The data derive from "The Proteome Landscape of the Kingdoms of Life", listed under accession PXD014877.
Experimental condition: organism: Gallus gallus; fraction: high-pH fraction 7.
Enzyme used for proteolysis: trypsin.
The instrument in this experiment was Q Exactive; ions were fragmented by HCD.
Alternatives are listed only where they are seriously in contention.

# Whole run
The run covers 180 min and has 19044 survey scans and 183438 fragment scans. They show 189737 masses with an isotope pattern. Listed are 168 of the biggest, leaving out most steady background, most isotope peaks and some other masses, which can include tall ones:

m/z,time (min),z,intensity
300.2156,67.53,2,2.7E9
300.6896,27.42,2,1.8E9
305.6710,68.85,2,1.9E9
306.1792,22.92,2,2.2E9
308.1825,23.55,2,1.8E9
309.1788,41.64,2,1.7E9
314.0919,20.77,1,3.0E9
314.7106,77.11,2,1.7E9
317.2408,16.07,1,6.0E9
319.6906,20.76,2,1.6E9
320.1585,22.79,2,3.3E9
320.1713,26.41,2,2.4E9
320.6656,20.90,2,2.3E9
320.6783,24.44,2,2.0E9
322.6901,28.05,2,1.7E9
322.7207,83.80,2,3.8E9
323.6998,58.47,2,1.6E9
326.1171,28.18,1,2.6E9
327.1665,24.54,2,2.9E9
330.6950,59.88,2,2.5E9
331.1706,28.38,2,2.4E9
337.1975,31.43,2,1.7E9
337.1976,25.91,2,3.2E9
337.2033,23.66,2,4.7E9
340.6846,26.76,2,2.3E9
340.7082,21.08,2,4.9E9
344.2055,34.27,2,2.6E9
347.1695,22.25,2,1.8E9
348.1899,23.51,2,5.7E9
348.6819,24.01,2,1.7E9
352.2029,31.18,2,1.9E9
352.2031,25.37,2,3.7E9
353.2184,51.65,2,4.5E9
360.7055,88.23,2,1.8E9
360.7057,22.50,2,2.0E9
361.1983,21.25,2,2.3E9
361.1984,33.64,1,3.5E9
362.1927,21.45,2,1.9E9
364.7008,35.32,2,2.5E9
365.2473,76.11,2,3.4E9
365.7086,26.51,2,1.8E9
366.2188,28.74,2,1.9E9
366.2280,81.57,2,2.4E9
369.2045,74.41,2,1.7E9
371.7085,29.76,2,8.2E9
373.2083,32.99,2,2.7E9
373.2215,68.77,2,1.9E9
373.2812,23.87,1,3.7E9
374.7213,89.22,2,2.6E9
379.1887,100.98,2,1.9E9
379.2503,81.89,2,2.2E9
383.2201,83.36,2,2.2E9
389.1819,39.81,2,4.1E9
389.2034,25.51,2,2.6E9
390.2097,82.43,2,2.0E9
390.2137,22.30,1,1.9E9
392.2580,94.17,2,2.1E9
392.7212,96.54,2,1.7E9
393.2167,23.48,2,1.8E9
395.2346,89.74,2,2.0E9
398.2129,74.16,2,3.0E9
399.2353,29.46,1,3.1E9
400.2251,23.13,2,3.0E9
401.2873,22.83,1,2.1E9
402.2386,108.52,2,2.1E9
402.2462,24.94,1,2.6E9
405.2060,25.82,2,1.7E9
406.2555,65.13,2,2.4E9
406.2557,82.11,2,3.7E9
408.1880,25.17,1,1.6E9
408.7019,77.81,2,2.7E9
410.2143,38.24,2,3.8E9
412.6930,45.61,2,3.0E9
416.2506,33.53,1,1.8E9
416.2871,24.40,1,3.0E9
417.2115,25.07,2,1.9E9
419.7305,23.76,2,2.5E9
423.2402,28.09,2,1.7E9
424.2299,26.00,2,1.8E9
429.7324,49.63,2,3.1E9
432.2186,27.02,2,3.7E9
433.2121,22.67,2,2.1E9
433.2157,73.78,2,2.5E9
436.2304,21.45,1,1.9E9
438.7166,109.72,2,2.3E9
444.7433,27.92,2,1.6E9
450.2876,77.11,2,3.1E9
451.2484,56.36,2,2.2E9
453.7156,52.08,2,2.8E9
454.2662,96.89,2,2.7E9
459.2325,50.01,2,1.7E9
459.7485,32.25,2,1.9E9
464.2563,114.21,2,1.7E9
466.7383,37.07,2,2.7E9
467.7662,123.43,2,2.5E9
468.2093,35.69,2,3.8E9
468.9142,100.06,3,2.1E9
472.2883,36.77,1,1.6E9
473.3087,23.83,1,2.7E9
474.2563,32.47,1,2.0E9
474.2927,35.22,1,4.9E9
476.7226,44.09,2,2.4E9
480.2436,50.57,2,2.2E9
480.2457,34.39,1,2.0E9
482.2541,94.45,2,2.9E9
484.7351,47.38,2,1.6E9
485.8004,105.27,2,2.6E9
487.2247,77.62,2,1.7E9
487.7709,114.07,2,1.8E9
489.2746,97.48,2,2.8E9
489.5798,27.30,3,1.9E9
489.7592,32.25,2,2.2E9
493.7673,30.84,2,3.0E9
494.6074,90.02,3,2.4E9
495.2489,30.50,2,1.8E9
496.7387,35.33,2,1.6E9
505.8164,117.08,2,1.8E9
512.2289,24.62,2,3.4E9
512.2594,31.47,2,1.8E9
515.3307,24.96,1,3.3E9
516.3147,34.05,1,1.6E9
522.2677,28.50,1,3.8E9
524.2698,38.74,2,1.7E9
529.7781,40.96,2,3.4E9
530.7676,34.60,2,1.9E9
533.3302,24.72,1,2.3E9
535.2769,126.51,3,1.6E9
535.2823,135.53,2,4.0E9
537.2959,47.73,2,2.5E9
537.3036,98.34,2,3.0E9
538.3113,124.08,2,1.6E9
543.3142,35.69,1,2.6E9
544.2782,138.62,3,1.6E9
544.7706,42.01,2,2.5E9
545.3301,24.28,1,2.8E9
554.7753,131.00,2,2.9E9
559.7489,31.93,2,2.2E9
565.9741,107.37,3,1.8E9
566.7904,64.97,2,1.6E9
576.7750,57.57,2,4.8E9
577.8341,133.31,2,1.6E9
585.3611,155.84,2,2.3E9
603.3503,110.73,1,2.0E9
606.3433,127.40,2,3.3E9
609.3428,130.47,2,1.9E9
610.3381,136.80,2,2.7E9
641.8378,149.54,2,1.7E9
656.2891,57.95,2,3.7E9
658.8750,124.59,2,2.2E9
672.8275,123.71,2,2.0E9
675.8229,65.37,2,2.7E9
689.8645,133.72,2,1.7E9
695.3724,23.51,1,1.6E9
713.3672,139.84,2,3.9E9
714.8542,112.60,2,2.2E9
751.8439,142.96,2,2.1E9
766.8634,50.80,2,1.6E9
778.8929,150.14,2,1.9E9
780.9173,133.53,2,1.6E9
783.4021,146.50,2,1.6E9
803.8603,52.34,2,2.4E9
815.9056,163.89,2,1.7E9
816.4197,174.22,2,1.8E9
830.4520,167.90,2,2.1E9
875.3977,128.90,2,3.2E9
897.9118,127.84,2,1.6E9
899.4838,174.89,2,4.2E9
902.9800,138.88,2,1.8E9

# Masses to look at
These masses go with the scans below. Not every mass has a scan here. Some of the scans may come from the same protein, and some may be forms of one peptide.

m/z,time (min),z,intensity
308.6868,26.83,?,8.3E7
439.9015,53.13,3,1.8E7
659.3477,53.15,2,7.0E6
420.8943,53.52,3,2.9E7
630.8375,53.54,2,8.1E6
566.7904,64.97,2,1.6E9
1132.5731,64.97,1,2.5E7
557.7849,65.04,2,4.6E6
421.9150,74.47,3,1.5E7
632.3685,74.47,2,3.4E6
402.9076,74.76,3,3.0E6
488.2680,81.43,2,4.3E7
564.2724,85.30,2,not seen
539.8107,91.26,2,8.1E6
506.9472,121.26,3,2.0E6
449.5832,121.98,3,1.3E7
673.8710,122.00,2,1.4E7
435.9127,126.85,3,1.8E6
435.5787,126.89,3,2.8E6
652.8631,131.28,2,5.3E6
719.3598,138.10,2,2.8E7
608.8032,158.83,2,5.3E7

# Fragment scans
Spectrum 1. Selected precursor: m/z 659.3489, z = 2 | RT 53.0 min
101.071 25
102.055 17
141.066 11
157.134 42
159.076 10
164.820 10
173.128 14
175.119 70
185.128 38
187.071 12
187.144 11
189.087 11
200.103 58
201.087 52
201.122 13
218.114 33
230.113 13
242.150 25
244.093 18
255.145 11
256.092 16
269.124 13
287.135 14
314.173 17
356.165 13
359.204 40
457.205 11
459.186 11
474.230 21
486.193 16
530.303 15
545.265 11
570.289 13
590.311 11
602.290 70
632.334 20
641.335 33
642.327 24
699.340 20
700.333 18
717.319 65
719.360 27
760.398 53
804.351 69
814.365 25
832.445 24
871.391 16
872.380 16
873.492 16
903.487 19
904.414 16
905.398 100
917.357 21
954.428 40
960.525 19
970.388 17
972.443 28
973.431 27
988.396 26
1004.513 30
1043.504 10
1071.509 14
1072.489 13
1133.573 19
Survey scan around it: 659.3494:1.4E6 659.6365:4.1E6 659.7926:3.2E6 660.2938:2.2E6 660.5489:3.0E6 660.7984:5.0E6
Interpreted peaks: a(2) 157.134, b(2) 185.128, y(5) 719.360, y(6) 832.445, y(7) 903.487, y(9) 1133.573, b(3) 314.173, Imm-E 102.055, y(4) 590.311
Interpretation: ALETAIEEEK[Carbamidomethyl]K
P(correct): 20%
Could also be: ALETAIEEE[Carbamidomethyl]KK, probability 5%; ALETAIEE[Carbamidomethyl]EKK, probability 5%
From: ATP synthase subunit b (ATP5PB, A0A8V1A4N7), if the peptide is right

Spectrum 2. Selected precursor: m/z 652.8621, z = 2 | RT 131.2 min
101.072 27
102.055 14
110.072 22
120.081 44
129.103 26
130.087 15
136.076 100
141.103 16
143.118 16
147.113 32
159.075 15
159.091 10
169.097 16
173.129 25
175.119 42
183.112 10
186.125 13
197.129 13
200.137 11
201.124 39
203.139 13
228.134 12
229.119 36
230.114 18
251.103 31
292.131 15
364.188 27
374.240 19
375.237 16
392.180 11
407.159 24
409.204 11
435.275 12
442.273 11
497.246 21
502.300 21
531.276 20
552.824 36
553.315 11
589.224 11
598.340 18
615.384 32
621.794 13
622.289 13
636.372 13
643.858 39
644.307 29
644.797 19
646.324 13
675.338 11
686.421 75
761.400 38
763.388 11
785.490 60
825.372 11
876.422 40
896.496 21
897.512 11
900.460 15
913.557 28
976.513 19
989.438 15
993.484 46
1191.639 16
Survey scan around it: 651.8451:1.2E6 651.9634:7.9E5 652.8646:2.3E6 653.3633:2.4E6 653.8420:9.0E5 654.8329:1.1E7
Interpreted peaks: Imm-Y 136.076, y(6) 686.421, y(7) 785.490, a(2) 201.124, precursor-H2O^2+ 643.858, b(2) 229.119, y(5) 615.384, y(1) 147.113, y(8) 913.557, Imm-Q 101.072, a(3) 364.188, y(1)-H2O 129.103, DYQ internal 407.159, y(4) 502.300, y(3) 374.240, y(10) 1191.639, y(1)-NH3 130.087, b(3) 392.180
Interpretation: LDYQVALQNLK
P(correct): 99%
Could also be: n/a
From: ATP synthase subunit b (ATP5PB, A0A8V1A4N7)

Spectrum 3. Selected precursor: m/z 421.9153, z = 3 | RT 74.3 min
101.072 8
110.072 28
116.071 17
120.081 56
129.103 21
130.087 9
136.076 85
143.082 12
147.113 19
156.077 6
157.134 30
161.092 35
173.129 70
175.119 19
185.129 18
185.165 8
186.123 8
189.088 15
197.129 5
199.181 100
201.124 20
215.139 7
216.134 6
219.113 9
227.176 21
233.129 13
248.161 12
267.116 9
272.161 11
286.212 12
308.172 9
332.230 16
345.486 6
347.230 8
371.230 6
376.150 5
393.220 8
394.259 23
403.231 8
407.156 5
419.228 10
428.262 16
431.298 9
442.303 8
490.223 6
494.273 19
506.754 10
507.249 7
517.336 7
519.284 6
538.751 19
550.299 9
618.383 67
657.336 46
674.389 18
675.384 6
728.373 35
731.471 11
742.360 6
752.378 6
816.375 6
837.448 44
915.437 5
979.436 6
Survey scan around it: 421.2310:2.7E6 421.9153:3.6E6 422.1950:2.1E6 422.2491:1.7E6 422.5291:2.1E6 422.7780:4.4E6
Interpreted peaks: a(2) 199.181, Imm-Y 136.076, y(6) 837.448, b(2) 227.176, y(1)-H2O 129.103, y(1) 147.113, y(5) 674.389, y(2) 332.230, y(4)-NH3^2+ 272.161, y(6)^2+ 419.228, y(1)-NH3 130.087, y(3) 431.298, y(8)^2+ 519.284, YNE internal 407.156
Interpretation: LLTVYNEVK[Carbamidomethyl]K
P(correct): 90%
Could also be: n/a
From: ATP synthase subunit b (ATP5PB, A0A8V1A4N7)

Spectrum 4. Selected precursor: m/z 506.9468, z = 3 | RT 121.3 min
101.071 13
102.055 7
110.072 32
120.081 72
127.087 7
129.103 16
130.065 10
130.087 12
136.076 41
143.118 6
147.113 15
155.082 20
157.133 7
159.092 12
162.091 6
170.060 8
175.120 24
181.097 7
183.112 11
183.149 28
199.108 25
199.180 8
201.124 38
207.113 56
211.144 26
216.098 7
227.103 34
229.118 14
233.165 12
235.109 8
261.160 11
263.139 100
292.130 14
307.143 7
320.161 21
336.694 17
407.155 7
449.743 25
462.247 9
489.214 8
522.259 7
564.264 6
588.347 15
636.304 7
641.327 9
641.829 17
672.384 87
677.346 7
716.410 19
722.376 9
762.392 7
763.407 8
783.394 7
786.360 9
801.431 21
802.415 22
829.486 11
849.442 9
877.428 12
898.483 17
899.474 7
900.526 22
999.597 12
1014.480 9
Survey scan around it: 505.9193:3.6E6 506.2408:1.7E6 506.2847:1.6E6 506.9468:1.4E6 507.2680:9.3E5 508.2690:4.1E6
Compared with scan 2, this peptide measures about 214.11 Da heavier. The peaks in common include scan 2's b(2). Moved by the same mass: scan 2's y(3) to 588.347 (y(4) here), y(4) to 716.410 (y(5) here), y(5) to 829.486 (y(6) here), y(6) to 900.526 (y(7) here), y(7) to 999.597 (y(8) here).
Interpreted peaks: Imm-Y 136.076, a(2) 201.124, y(1) 175.120, y(7) 900.526, y(5) 716.410, y(4) 588.347, b(2) 229.118, Imm-Q 101.071, y(8) 999.597, y(6) 829.486
Interpretation: LDYQVALQNLK[Carboxymethyl]R
P(correct): 70%
Could also be: n/a
From: ATP synthase subunit b (ATP5PB, A0A8V1A4N7), if the peptide is right

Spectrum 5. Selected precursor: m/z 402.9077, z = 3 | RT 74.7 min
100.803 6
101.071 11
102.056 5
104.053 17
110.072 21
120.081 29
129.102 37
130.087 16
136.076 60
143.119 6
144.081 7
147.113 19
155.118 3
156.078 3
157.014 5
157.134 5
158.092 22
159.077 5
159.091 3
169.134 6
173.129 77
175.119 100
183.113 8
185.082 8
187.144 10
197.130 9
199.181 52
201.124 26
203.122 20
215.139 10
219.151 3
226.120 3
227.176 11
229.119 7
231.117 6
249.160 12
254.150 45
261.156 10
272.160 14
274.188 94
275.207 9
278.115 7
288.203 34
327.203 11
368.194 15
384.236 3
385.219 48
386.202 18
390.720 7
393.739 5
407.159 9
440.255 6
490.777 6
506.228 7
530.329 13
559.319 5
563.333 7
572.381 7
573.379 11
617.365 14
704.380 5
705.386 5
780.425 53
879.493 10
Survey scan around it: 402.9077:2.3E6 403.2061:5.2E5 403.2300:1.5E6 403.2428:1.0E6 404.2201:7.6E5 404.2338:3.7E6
Relative to scan 3, this peptide measures about 57.02 Da lighter. Recurring here: that scan's b(2) and y(1). Moved by the same mass, divided by the ion's charge: scan 3's y(2) to 275.207, y(5) to 617.365, y(6) to 780.425, y(6)^2+ to 390.720, y(8)^2+ to 490.777.
Interpreted peaks: Imm-Y 136.076, y(6) 780.425, a(2) 199.181, y(1)-H2O 129.102, y(1) 147.113, y(1)-NH3 130.087, y(5) 617.365, b(2) 227.176, y(7) 879.493, y(2) 275.207, YNE internal 407.159, VYNE internal 506.228, y(6)^2+ 390.720, y(7)^2+ 440.255, y(8)^2+ 490.777, Imm-E 102.056
Interpretation: LLTVYNEVKK
P(correct): 99%
Could also be: n/a
From: ATP synthase subunit b (ATP5PB, A0A8V1A4N7)

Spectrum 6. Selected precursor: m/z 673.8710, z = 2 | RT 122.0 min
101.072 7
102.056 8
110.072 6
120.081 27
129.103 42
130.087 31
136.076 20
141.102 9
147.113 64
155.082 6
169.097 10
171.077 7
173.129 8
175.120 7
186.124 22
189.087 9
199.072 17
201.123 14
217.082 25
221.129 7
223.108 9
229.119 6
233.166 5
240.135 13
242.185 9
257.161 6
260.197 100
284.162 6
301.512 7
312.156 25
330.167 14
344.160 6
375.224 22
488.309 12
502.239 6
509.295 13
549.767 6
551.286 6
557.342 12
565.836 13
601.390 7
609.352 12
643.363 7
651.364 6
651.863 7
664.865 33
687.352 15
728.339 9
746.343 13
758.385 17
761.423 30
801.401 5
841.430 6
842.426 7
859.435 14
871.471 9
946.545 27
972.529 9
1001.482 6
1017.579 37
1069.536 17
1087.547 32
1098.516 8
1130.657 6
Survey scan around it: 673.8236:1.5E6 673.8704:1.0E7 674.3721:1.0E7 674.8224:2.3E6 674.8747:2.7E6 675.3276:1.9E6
Interpreted peaks: y(2) 260.197, y(1) 147.113, y(1)-H2O 129.103, y(8) 1017.579, precursor-H2O^2+ 664.865, b(9) 1087.547, y(1)-NH3 130.087, y(6) 761.423, y(7) 946.545, b(2) 217.082, b(3)-H2O 312.156, y(3) 375.224, b(2)-H2O 199.072, b(9)-H2O 1069.536, b(7) 859.435, SI internal 201.123, b(3) 330.167, b(6) 746.343, y(9)^2+ 565.836, y(8)^2+ 509.295, y(10)^2+ 609.352, y(4) 488.309, y(2)-H2O 242.185, b(6)-H2O 728.339, b(8) 972.529, a(2) 189.087, SI-CO internal 173.129, a(1) 102.056, y(5) 601.390, LD internal 229.119, b(7)-H2O 841.430, AK[Carbamidomethyl] internal 257.161, y(9) 1130.657
Interpretation: ESIAK[Carbamidomethyl]C[Carbamidomethyl]ILDLK
P(correct): 90%
Could also be: n/a
From: ATP synthase subunit b (ATP5PB, A0A8V1A4N7)

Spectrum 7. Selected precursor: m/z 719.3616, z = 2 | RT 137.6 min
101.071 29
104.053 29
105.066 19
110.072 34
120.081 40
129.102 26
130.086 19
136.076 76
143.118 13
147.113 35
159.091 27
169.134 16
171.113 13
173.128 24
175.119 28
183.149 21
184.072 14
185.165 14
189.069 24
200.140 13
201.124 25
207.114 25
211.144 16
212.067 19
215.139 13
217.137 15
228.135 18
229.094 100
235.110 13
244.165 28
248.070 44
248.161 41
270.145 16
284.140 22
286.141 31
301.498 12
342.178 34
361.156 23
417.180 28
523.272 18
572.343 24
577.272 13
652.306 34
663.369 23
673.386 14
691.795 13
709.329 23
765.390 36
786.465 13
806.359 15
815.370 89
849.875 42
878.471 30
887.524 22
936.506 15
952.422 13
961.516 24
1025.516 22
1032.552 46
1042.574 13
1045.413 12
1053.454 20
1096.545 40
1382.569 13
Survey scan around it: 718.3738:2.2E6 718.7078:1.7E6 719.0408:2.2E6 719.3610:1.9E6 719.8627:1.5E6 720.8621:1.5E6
Interpreted peaks: b(2) 229.094, Imm-Y 136.076, y(9)-CH4SO 1032.552, y(9) 1096.545, y(6) 765.390, y(5) 652.306, b(3) 342.178, y(7) 878.471, Imm-M 104.053, y(1) 175.119, y(8)-CH4SO 961.516, y(8) 1025.516, b(2)-NH3 212.067
Interpretation: NNIAM[Oxidation]LLEANYR
P(correct): 99%
Could also be: n/a
From: ATP synthase subunit b (ATP5PB, A0A8V1A4N7)

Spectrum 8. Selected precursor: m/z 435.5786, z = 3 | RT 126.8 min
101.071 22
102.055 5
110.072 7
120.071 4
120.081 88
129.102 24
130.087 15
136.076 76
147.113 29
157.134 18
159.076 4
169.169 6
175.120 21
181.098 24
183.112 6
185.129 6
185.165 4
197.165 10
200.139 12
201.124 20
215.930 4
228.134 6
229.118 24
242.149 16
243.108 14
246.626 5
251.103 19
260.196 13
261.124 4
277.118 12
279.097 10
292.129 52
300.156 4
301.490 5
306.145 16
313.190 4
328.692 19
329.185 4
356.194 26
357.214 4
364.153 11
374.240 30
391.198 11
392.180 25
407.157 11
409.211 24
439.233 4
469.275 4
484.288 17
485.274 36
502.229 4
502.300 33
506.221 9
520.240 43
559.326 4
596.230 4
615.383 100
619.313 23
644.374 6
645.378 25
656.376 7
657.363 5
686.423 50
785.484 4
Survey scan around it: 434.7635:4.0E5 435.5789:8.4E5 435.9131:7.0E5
The same neutral mass as scan 2, in a different charge state, but 4 min earlier. Shared peaks include scan 2's b(2), b(3), y(1), y(3), y(4), y(5), y(6) and y(7).
Interpreted peaks: y(5) 615.383, Imm-Y 136.076, YQ internal 292.129, y(6) 686.423, b(4) 520.240, y(4)-NH3 485.274, y(4) 502.300, y(3) 374.240, y(1) 147.113, LQN internal 356.194, b(3) 392.180, b(2) 229.118, y(1)-H2O 129.102, b(5) 619.313, Imm-Q 101.071, a(2) 201.124, DY-CO internal 251.103, AL-CO internal 157.134, y(4)-H2O 484.288, LQ internal 242.149, y(1)-NH3 130.087, QN internal 243.108, y(2) 260.196, QV-CO internal 200.139, YQV internal 391.198, DYQ internal 407.157, DY internal 279.097, DYQV internal 506.221, QV internal 228.134, AL internal 185.129, LQNL internal 469.275, y(3)-NH3 357.214, y(7) 785.484, b(4)-H2O 502.229
Interpretation: LDYQVALQNLK
P(correct): 99%
Could also be: n/a
From: ATP synthase subunit b (ATP5PB, A0A8V1A4N7)

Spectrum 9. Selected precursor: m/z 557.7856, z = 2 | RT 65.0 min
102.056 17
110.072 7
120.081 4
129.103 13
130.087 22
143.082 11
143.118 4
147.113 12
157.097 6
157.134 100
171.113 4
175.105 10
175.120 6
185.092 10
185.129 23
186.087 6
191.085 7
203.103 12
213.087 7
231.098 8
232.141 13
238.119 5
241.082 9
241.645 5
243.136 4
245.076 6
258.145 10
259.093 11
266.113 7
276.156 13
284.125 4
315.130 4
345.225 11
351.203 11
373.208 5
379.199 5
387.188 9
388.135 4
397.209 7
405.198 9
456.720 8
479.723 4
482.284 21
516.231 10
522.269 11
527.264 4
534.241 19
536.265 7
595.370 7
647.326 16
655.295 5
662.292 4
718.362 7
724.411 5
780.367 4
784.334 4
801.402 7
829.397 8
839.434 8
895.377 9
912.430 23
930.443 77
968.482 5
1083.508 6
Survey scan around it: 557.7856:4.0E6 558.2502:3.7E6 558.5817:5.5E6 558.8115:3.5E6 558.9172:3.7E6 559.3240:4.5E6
Interpreted peaks: a(2) 157.134, y(8) 930.443, b(2) 185.129, y(8)-H2O 912.430, y(1)-NH3 130.087, y(4) 534.241, Imm-E 102.056, y(5) 647.326, y(2) 276.156, y(1)-H2O 129.103, y(1) 147.113, y(9)^2+ 522.269, EE internal 259.093, ET[Dehydrated]-CO internal 185.092, y(4)-H2O 516.231, y(2)-H2O 258.145, y(3) 405.198, EE-H2O internal 241.082, y(3)-H2O 387.188, EE-CO internal 231.098, y(8)-H2O^2+ 456.720, b(4) 397.209, ET[Dehydrated]A-H2O internal 266.113, ET[Dehydrated] internal 213.087, y(6) 718.362, y(7) 801.402, b(4)-H2O 379.199, LE internal 243.136, ET[Dehydrated]A internal 284.125, EEE internal 388.135
Interpretation: ALET[Dehydrated]AIEEEK
P(correct): 85%
Could also be: ALE[Dehydrated]TAIEEEK, probability 5%
From: ATP synthase subunit b (ATP5PB, A0A8V1A4N7)

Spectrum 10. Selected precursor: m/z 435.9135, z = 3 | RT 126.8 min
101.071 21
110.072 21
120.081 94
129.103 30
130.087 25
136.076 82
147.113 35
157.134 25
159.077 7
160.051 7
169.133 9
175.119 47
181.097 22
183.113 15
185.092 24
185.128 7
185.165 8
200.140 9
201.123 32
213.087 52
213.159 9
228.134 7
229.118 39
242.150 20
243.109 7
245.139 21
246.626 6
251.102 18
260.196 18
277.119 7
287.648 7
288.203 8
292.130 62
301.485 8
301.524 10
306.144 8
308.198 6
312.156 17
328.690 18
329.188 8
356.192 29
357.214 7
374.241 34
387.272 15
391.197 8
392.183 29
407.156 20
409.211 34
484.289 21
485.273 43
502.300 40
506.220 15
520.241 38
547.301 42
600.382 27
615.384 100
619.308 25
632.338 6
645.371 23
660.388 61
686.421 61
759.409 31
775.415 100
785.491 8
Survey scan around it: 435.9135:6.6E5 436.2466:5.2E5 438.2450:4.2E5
Interpreted peaks: y(5) 615.384, Imm-Y 136.076, y(6) 686.421, y(4)-NH3 485.273, y(4) 502.300, b(2) 229.118, b(4) 520.241, y(1) 147.113, y(3) 374.241, a(2) 201.123, y(1)-H2O 129.103, LQN internal 356.192, b(3) 392.183, b(5) 619.308, y(1)-NH3 130.087, y(4)-H2O 484.289, Imm-Q 101.071, DYQ internal 407.156, y(2) 260.196, y(7) 785.491, YQV internal 391.197, y(3)-NH3 357.214, y(5)^2+ 308.198
Interpretation: LDYQVALQNLK picked at isotope +1
P(correct): 99%
Could also be: n/a
From: ATP synthase subunit b (ATP5PB, A0A8V1A4N7)

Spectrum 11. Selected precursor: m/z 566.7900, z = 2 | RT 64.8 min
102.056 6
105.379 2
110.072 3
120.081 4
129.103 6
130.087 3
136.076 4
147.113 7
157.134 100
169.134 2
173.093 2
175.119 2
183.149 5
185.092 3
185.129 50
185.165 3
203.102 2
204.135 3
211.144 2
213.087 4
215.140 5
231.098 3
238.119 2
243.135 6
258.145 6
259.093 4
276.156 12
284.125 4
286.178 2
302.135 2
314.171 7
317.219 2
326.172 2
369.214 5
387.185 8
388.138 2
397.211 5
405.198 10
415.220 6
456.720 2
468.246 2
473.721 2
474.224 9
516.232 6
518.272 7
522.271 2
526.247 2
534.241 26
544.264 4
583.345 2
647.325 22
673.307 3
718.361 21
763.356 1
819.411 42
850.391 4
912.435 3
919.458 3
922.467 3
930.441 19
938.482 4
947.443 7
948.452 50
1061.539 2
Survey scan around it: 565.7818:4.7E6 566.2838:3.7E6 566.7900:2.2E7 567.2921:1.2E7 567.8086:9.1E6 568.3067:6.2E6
Relative to scan 9, the neutral mass is about 18.01 Da heavier. The peaks in common include that scan's b(2), y(1), y(2), y(3), y(4), y(5) and y(6). Moved by the same mass: that scan's b(4) to 415.220, y(7) to 819.411, y(8) to 948.452.
Interpreted peaks: a(2) 157.134, y(8) 948.452, b(2) 185.129, y(7) 819.411, y(4) 534.241, y(5) 647.325, y(6) 718.361, y(8)-H2O 930.441, y(2) 276.156, y(3) 405.198, y(3)-H2O 387.185, y(1) 147.113, b(3) 314.171, y(4)-H2O 516.232, Imm-E 102.056, y(1)-H2O 129.103, LE internal 243.135, b(4) 415.220, y(2)-H2O 258.145, LE-CO internal 215.140, b(4)-H2O 397.211, ET-H2O internal 213.087, ETA-H2O internal 284.125, EE internal 259.093, y(1)-NH3 130.087, ET internal 231.098, ETA internal 302.135, EEE internal 388.138, b(5)-H2O 468.246, TA internal 173.093, y(9)-H2O^2+ 522.271, a(3) 286.178, ET-CO internal 203.102, y(9) 1061.539
Interpretation: ALETAIEEEK
P(correct): 99%
Could also be: n/a
From: ATP synthase subunit b (ATP5PB, A0A8V1A4N7)

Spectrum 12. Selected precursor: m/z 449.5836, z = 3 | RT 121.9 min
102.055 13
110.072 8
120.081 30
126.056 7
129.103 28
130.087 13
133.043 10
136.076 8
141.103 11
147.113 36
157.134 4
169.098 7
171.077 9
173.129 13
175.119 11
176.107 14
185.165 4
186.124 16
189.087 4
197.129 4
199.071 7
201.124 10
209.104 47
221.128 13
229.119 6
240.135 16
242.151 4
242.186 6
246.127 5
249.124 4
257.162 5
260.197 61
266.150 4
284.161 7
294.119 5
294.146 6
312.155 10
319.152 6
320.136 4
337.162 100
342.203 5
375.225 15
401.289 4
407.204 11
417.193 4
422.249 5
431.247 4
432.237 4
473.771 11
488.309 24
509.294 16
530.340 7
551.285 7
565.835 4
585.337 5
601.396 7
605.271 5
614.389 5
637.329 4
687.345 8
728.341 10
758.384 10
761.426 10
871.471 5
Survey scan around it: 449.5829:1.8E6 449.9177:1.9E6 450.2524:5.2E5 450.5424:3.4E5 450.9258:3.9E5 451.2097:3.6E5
Same neutral mass as scan 6, in a different charge state and at about the same time. The peaks in common include that scan's y(1), y(2), y(3), y(4), y(5), y(6), y(8)^2+ and y(9)^2+.
Interpreted peaks: y(2) 260.197, y(1) 147.113, y(1)-H2O 129.103, y(4) 488.309, y(8)^2+ 509.294, y(3) 375.225, y(1)-NH3 130.087, a(1) 102.055, y(7)^2+ 473.771, y(6) 761.426, Imm-C(cam) 133.043, b(6)-H2O 728.341, b(3)-H2O 312.155, y(5) 601.396, b(2)-H2O 199.071, y(2)-H2O 242.186, ILD internal 342.203, y(9)^2+ 565.835, a(2) 189.087, AK[Carbamidomethyl]C[Carbamidomethyl] internal 417.193
Interpretation: ESIAK[Carbamidomethyl]C[Carbamidomethyl]ILDLK
P(correct): 90%
Could also be: n/a
From: ATP synthase subunit b (ATP5PB, A0A8V1A4N7)

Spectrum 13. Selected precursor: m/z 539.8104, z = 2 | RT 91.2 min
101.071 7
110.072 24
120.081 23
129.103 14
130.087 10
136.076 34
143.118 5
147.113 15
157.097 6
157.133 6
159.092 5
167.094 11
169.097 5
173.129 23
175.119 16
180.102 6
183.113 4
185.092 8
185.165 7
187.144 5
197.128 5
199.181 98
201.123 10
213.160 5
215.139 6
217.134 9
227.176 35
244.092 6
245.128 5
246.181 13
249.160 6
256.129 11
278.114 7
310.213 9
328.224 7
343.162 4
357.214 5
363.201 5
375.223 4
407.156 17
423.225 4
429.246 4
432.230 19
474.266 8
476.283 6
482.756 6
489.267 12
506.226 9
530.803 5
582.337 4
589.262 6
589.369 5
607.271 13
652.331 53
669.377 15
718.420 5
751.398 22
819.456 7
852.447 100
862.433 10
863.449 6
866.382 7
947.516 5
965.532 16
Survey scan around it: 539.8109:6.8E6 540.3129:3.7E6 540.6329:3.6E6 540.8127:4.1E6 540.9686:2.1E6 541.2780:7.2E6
Relative to scan 5, the neutral mass is about 128.10 Da lighter. Recurring here: scan 5's b(2) and y(1). Moved by the same mass: scan 5's y(5) to 489.267 (y(4) here), y(6) to 652.331 (y(5) here), y(7) to 751.398 (y(6) here).
Interpreted peaks: y(7) 852.447, a(2) 199.181, y(5) 652.331, b(2) 227.176, Imm-Y 136.076, TV-CO internal 173.129, y(6) 751.398, YNE internal 407.156, y(8) 965.532, y(1) 147.113, y(1)-H2O 129.103, y(2) 246.181, y(4) 489.267, TV internal 201.123, y(1)-NH3 130.087, VYNE internal 506.226, b(3)-H2O 310.213, y(8)-H2O^2+ 474.266, b(3) 328.224, YN internal 278.114, LT internal 215.139, NE internal 244.092, LT-H2O internal 197.128, y(8)-H2O 947.516, LT-CO internal 187.144, precursor-H2O^2+ 530.803, y(3)-H2O 357.214, NEV internal 343.162, y(3) 375.223, TV-H2O internal 183.113
Interpretation: LLTVYNEVK
P(correct): 99%
Could also be: n/a
From: ATP synthase subunit b (ATP5PB, A0A8V1A4N7)
Another precursor seems to contribute: HIHITQATEIITSR (3+, m/z 540.63): y(1) 175.119, y(3) 363.201, y(4) 476.283, y(5) 589.369, y(7) 819.456

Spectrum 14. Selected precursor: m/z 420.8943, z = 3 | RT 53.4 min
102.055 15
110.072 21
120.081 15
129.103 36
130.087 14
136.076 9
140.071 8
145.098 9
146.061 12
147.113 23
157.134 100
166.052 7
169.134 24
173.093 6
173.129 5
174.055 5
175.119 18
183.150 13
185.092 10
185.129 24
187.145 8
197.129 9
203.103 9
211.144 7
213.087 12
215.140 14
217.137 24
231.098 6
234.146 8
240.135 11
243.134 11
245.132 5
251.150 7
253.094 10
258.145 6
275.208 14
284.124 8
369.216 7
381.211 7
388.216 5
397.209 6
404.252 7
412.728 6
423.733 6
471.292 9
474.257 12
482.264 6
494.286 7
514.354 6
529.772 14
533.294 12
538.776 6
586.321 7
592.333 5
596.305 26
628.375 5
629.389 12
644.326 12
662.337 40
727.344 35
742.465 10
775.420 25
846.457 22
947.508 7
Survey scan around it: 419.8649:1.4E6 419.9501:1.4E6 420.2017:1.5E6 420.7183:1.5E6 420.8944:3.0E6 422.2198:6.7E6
Against scan 11, this peptide measures about 128.10 Da heavier. Recurring here: scan 11's b(2) and y(1). Moved by the same mass: scan 11's y(2) to 404.252 (y(3) here), y(3) to 533.294 (y(4) here), y(4) to 662.337 (y(5) here), y(5) to 775.420 (y(6) here), y(6) to 846.457 (y(7) here).
Interpreted peaks: a(2) 157.134, y(5) 662.337, y(1)-H2O 129.103, y(6) 775.420, b(2) 185.129, y(1) 147.113, y(7) 846.457, Imm-E 102.055, y(1)-NH3 130.087, y(9)-H2O^2+ 529.772, LE-CO internal 215.140, y(2) 275.208, y(4) 533.294, y(5)-H2O 644.326, y(8)^2+ 474.257, ET-H2O internal 213.087, LE internal 243.134, TA-CO internal 145.098, ET-CO internal 203.103, y(3) 404.252, y(8) 947.508, ET internal 231.098, y(9)^2+ 538.776, b(4)-H2O 397.209, TA internal 173.093, y(4)-H2O^2+ 258.145, y(7)^2+ 423.733, y(6)^2+ 388.216
Interpretation: ALETAIEEEKK
P(correct): 99%
Could also be: n/a
From: ATP synthase subunit b (ATP5PB, A0A8V1A4N7)

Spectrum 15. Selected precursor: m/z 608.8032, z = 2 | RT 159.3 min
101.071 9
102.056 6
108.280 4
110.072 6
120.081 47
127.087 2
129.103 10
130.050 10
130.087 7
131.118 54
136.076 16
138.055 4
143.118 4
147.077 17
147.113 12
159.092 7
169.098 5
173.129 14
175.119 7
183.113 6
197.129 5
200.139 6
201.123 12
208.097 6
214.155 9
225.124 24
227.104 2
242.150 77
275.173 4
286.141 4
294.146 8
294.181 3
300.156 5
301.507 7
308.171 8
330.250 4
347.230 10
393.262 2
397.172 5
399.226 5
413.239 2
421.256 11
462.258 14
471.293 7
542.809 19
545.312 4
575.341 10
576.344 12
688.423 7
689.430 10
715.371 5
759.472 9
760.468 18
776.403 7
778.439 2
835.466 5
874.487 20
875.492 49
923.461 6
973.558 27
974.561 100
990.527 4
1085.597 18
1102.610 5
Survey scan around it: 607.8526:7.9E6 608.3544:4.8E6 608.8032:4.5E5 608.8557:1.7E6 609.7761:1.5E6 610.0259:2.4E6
Interpreted peaks: Imm-F 120.081, y(1) 147.077, b(4) 421.256, y(1)-NH3 130.050, Imm-Q 101.071, y(2) 294.146, b(3) 308.171, b(7) 776.403, Imm-E 102.056, Imm-H 110.072, b(8) 923.461, a(4) 393.262
Interpretation: HGLIPEEFFQ
P(correct): 55%
Could also be: n/a
From: ATP synthase subunit b (ATP5PB, A0A8V1A4N7), if the peptide is right

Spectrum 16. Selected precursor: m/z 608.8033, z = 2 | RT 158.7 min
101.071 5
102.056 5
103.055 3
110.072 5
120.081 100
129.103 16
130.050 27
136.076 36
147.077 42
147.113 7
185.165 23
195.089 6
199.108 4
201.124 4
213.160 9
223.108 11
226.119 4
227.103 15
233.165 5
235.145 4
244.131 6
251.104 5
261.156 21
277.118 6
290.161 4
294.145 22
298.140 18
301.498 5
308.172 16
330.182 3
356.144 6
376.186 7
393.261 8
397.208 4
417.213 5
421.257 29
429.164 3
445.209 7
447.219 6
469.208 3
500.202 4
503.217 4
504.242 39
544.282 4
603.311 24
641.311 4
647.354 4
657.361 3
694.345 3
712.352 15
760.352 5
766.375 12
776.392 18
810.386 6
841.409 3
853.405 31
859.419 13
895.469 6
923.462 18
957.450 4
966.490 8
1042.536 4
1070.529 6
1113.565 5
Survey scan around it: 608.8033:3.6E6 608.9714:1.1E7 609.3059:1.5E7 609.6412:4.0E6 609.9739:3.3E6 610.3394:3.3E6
Interpreted peaks: Imm-F 120.081, y(1) 147.077, b(4) 421.257, y(1)-NH3 130.050, y(2) 294.145, b(7) 776.392, b(8) 923.462, b(3) 308.172, a(4) 393.261, y(2)-NH3 277.118, b(2) 195.089, PEE internal 356.144, a(8) 895.469, b(9) 1070.529, Imm-H 110.072, Imm-E 102.056, Imm-Q 101.071, PEEF internal 503.217, a(9) 1042.536, b(6) 647.354, b(3)-H2O 290.161
Interpretation: HGLIPEEFFQ
P(correct): 99%
Could also be: n/a
From: ATP synthase subunit b (ATP5PB, A0A8V1A4N7)

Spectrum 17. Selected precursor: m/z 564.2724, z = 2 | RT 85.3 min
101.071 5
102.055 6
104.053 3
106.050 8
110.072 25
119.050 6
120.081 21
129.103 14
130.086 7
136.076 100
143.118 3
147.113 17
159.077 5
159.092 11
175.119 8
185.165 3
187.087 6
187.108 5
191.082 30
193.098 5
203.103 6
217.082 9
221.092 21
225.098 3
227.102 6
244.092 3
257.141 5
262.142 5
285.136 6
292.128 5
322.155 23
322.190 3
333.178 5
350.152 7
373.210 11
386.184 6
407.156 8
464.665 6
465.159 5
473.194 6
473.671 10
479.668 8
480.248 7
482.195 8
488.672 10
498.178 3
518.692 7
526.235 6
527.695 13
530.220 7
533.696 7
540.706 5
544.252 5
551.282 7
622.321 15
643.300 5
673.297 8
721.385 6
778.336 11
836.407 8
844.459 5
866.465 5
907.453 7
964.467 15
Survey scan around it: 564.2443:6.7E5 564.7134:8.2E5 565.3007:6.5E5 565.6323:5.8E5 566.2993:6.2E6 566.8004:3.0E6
Interpreted peaks: Imm-Y 136.076, b(2) 221.092, Imm-F 120.081, y(1) 147.113, y(10) 964.467, y(6) 622.321, y(1)-H2O 129.103, y(8) 836.407, b(4) 407.156, y(1)-NH3 130.086, y(5) 551.282, y(9) 907.453, y(4) 480.248, y(7) 721.385, y(3) 333.178, a(2) 193.098, y(2) 262.142, b(3) 292.128, GAD internal 244.092
Interpretation: YGADVAAFADK
P(correct): 99%
Could also be: n/a
From: ATP synthase subunit b (ATP5PB, A0A8V1A4N7)

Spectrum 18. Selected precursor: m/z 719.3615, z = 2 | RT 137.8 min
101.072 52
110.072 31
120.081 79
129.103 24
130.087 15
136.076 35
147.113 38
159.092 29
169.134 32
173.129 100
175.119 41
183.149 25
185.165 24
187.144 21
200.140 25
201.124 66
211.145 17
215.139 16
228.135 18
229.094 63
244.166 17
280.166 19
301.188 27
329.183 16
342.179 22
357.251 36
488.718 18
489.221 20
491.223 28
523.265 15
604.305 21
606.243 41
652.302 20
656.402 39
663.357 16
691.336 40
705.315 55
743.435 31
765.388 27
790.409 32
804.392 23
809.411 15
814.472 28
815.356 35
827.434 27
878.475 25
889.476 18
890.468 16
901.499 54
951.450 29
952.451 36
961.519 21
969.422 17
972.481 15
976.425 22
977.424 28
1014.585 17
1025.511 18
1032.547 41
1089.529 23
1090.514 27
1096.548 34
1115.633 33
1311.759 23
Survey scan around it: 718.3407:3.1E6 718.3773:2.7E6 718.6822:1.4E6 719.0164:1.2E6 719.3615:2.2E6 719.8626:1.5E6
Same precursor as scan 7 and at about the same time. Shared peaks include scan 7's b(2), b(3), y(1), y(5), y(6), y(7), y(8) and y(9).
Interpreted peaks: b(2) 229.094, y(9)-CH4SO 1032.547, y(1) 175.119, Imm-Y 136.076, y(9) 1096.548, y(6) 765.388, y(7) 878.475, b(3) 342.179, y(8)-CH4SO 961.519, y(5) 652.302, y(8) 1025.511, y(4) 523.265
Interpretation: NNIAM[Oxidation]LLEANYR
P(correct): 99%
Could also be: n/a
From: ATP synthase subunit b (ATP5PB, A0A8V1A4N7)

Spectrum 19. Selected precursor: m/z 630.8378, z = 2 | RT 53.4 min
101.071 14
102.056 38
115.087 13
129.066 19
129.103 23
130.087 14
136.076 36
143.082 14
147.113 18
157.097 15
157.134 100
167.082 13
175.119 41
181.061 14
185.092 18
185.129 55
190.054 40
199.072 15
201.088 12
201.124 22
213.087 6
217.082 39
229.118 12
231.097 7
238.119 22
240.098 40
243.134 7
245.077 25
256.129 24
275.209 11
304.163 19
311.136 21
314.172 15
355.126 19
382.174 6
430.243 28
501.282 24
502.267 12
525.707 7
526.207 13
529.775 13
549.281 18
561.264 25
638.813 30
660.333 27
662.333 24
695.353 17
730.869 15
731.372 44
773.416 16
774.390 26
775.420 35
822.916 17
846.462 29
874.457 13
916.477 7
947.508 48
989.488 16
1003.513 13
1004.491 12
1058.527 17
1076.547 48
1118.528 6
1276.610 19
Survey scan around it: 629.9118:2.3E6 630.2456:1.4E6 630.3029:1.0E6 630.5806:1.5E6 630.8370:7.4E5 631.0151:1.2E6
Same neutral mass as scan 14, at another charge and at about the same time. Shared peaks include scan 14's b(2), y(1), y(2), y(5), y(6), y(7) and y(8).
Interpreted peaks: a(2) 157.134, b(2) 185.129, y(9) 1076.547, y(8) 947.508, Imm-E 102.056, y(6) 775.420, y(7) 846.462, y(5) 662.333, y(1)-H2O 129.103, y(1) 147.113, b(3) 314.172, y(1)-NH3 130.087, y(9)-H2O^2+ 529.775, y(2) 275.209
Interpretation: ALETAIEEEKK
P(correct): 99%
Could also be: n/a
From: ATP synthase subunit b (ATP5PB, A0A8V1A4N7)

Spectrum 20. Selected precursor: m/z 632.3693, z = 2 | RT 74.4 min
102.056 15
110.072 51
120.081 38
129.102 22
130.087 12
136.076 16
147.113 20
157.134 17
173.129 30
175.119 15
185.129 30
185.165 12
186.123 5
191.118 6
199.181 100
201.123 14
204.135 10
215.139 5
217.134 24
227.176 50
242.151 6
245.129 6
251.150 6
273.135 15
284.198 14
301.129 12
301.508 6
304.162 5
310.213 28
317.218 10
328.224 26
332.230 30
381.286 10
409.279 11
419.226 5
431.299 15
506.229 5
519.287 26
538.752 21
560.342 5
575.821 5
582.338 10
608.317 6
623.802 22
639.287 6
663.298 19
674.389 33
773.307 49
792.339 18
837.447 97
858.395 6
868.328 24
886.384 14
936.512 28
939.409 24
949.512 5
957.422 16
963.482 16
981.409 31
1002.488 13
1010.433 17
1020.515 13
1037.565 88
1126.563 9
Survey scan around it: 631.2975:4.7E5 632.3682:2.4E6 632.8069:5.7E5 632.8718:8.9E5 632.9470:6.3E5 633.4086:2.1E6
The same neutral mass as scan 3, at another charge and at about the same time. The peaks in common include scan 3's b(2), y(1), y(2), y(3), y(5), y(6), y(6)^2+ and y(8)^2+.
Interpreted peaks: a(2) 199.181, y(6) 837.447, y(8) 1037.565, b(2) 227.176, y(5) 674.389, y(2) 332.230, TV-CO internal 173.129, b(3)-H2O 310.213, y(7) 936.512, b(3) 328.224, y(8)^2+ 519.287, y(1)-H2O 129.102, y(1) 147.113, Imm-Y 136.076, y(3) 431.299, Imm-E 102.056, TV internal 201.123, y(1)-NH3 130.087, b(4)-H2O 409.279, LT internal 215.139, y(4) 560.342, VYNE internal 506.229, y(9)^2+ 575.821, y(6)^2+ 419.226
Interpretation: LLTVYNEVK[Carbamidomethyl]K
P(correct): 75%
Could also be: n/a
From: ATP synthase subunit b (ATP5PB, A0A8V1A4N7), if the peptide is right

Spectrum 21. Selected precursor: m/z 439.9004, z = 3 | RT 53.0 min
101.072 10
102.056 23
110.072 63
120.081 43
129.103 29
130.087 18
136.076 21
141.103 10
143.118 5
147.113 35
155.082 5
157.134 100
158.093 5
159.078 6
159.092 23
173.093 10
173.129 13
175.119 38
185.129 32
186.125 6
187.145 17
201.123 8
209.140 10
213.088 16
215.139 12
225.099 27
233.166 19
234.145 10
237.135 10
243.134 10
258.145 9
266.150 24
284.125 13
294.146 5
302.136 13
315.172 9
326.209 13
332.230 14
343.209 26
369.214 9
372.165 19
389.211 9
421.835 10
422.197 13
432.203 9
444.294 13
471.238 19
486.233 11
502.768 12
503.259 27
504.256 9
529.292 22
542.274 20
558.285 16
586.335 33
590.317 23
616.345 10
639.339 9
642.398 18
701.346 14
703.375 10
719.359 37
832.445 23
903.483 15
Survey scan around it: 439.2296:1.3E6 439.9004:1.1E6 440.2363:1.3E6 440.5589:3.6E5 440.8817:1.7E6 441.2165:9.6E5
Compared with scan 14, this peptide measures about 57.02 Da heavier. The peaks in common include scan 14's b(2) and y(1). Moved by the same mass: that scan's y(2) to 332.230, y(4) to 590.317, y(5) to 719.359, y(6) to 832.445, y(7) to 903.483.
Interpreted peaks: a(2) 157.134, y(5) 719.359, y(1) 147.113, b(2) 185.129, y(1)-H2O 129.103, y(6) 832.445, Imm-E 102.056, y(4) 590.317, y(1)-NH3 130.087, y(9)-H2O^2+ 558.285, y(7) 903.483, y(2) 332.230, y(5)-H2O 701.346, ETA-H2O internal 284.125, ETA internal 302.136, y(8)^2+ 502.768
Interpretation: ALETAIEEEK[Carbamidomethyl]K
P(correct): 75%
Could also be: n/a
From: ATP synthase subunit b (ATP5PB, A0A8V1A4N7), if the peptide is right

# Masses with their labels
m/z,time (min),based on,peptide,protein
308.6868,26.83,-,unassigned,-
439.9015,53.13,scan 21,ALETAIEEEK[Carbamidomethyl]K (uncertain),"ATP5PB, if the peptide is right"
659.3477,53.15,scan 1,ALETAIEEEK[Carbamidomethyl]K (only a guess),"ATP5PB, if the peptide is right"
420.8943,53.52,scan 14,ALETAIEEEKK,ATP5PB
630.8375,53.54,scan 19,ALETAIEEEKK,ATP5PB
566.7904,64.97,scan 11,ALETAIEEEK,ATP5PB
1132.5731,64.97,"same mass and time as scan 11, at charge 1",ALETAIEEEK,ATP5PB
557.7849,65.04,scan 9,ALET[Dehydrated]AIEEEK (site uncertain),ATP5PB
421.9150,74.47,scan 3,LLTVYNEVK[Carbamidomethyl]K,ATP5PB
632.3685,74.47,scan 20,LLTVYNEVK[Carbamidomethyl]K (uncertain),"ATP5PB, if the peptide is right"
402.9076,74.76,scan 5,LLTVYNEVKK,ATP5PB
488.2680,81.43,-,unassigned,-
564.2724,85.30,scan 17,YGADVAAFADK,ATP5PB
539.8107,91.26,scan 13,LLTVYNEVK,ATP5PB
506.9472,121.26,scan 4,LDYQVALQNLK[Carboxymethyl]R (uncertain),"ATP5PB, if the peptide is right"
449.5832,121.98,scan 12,ESIAK[Carbamidomethyl]C[Carbamidomethyl]ILDLK,ATP5PB
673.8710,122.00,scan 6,ESIAK[Carbamidomethyl]C[Carbamidomethyl]ILDLK,ATP5PB
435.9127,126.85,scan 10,LDYQVALQNLK picked at isotope +1,ATP5PB
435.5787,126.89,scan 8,LDYQVALQNLK,ATP5PB
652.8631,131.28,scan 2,LDYQVALQNLK,ATP5PB
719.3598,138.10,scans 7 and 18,NNIAM[Oxidation]LLEANYR,ATP5PB
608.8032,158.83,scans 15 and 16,HGLIPEEFFQ,ATP5PB

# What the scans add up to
- Scans 2, 3, 5, 6, 7, 8, 9, 10, 11, 12, 13, 14, 16, 17, 18 and 19: 9 peptides of ATP synthase subunit b (ATP5PB, A0A8V1A4N7). These scans cover residues 57-66, 117-127, 146-156, 173-184, 187-196, 198-208 and 234-244 of its 254 residues. Scans 1, 4, 15, 20 and 21 may belong here too.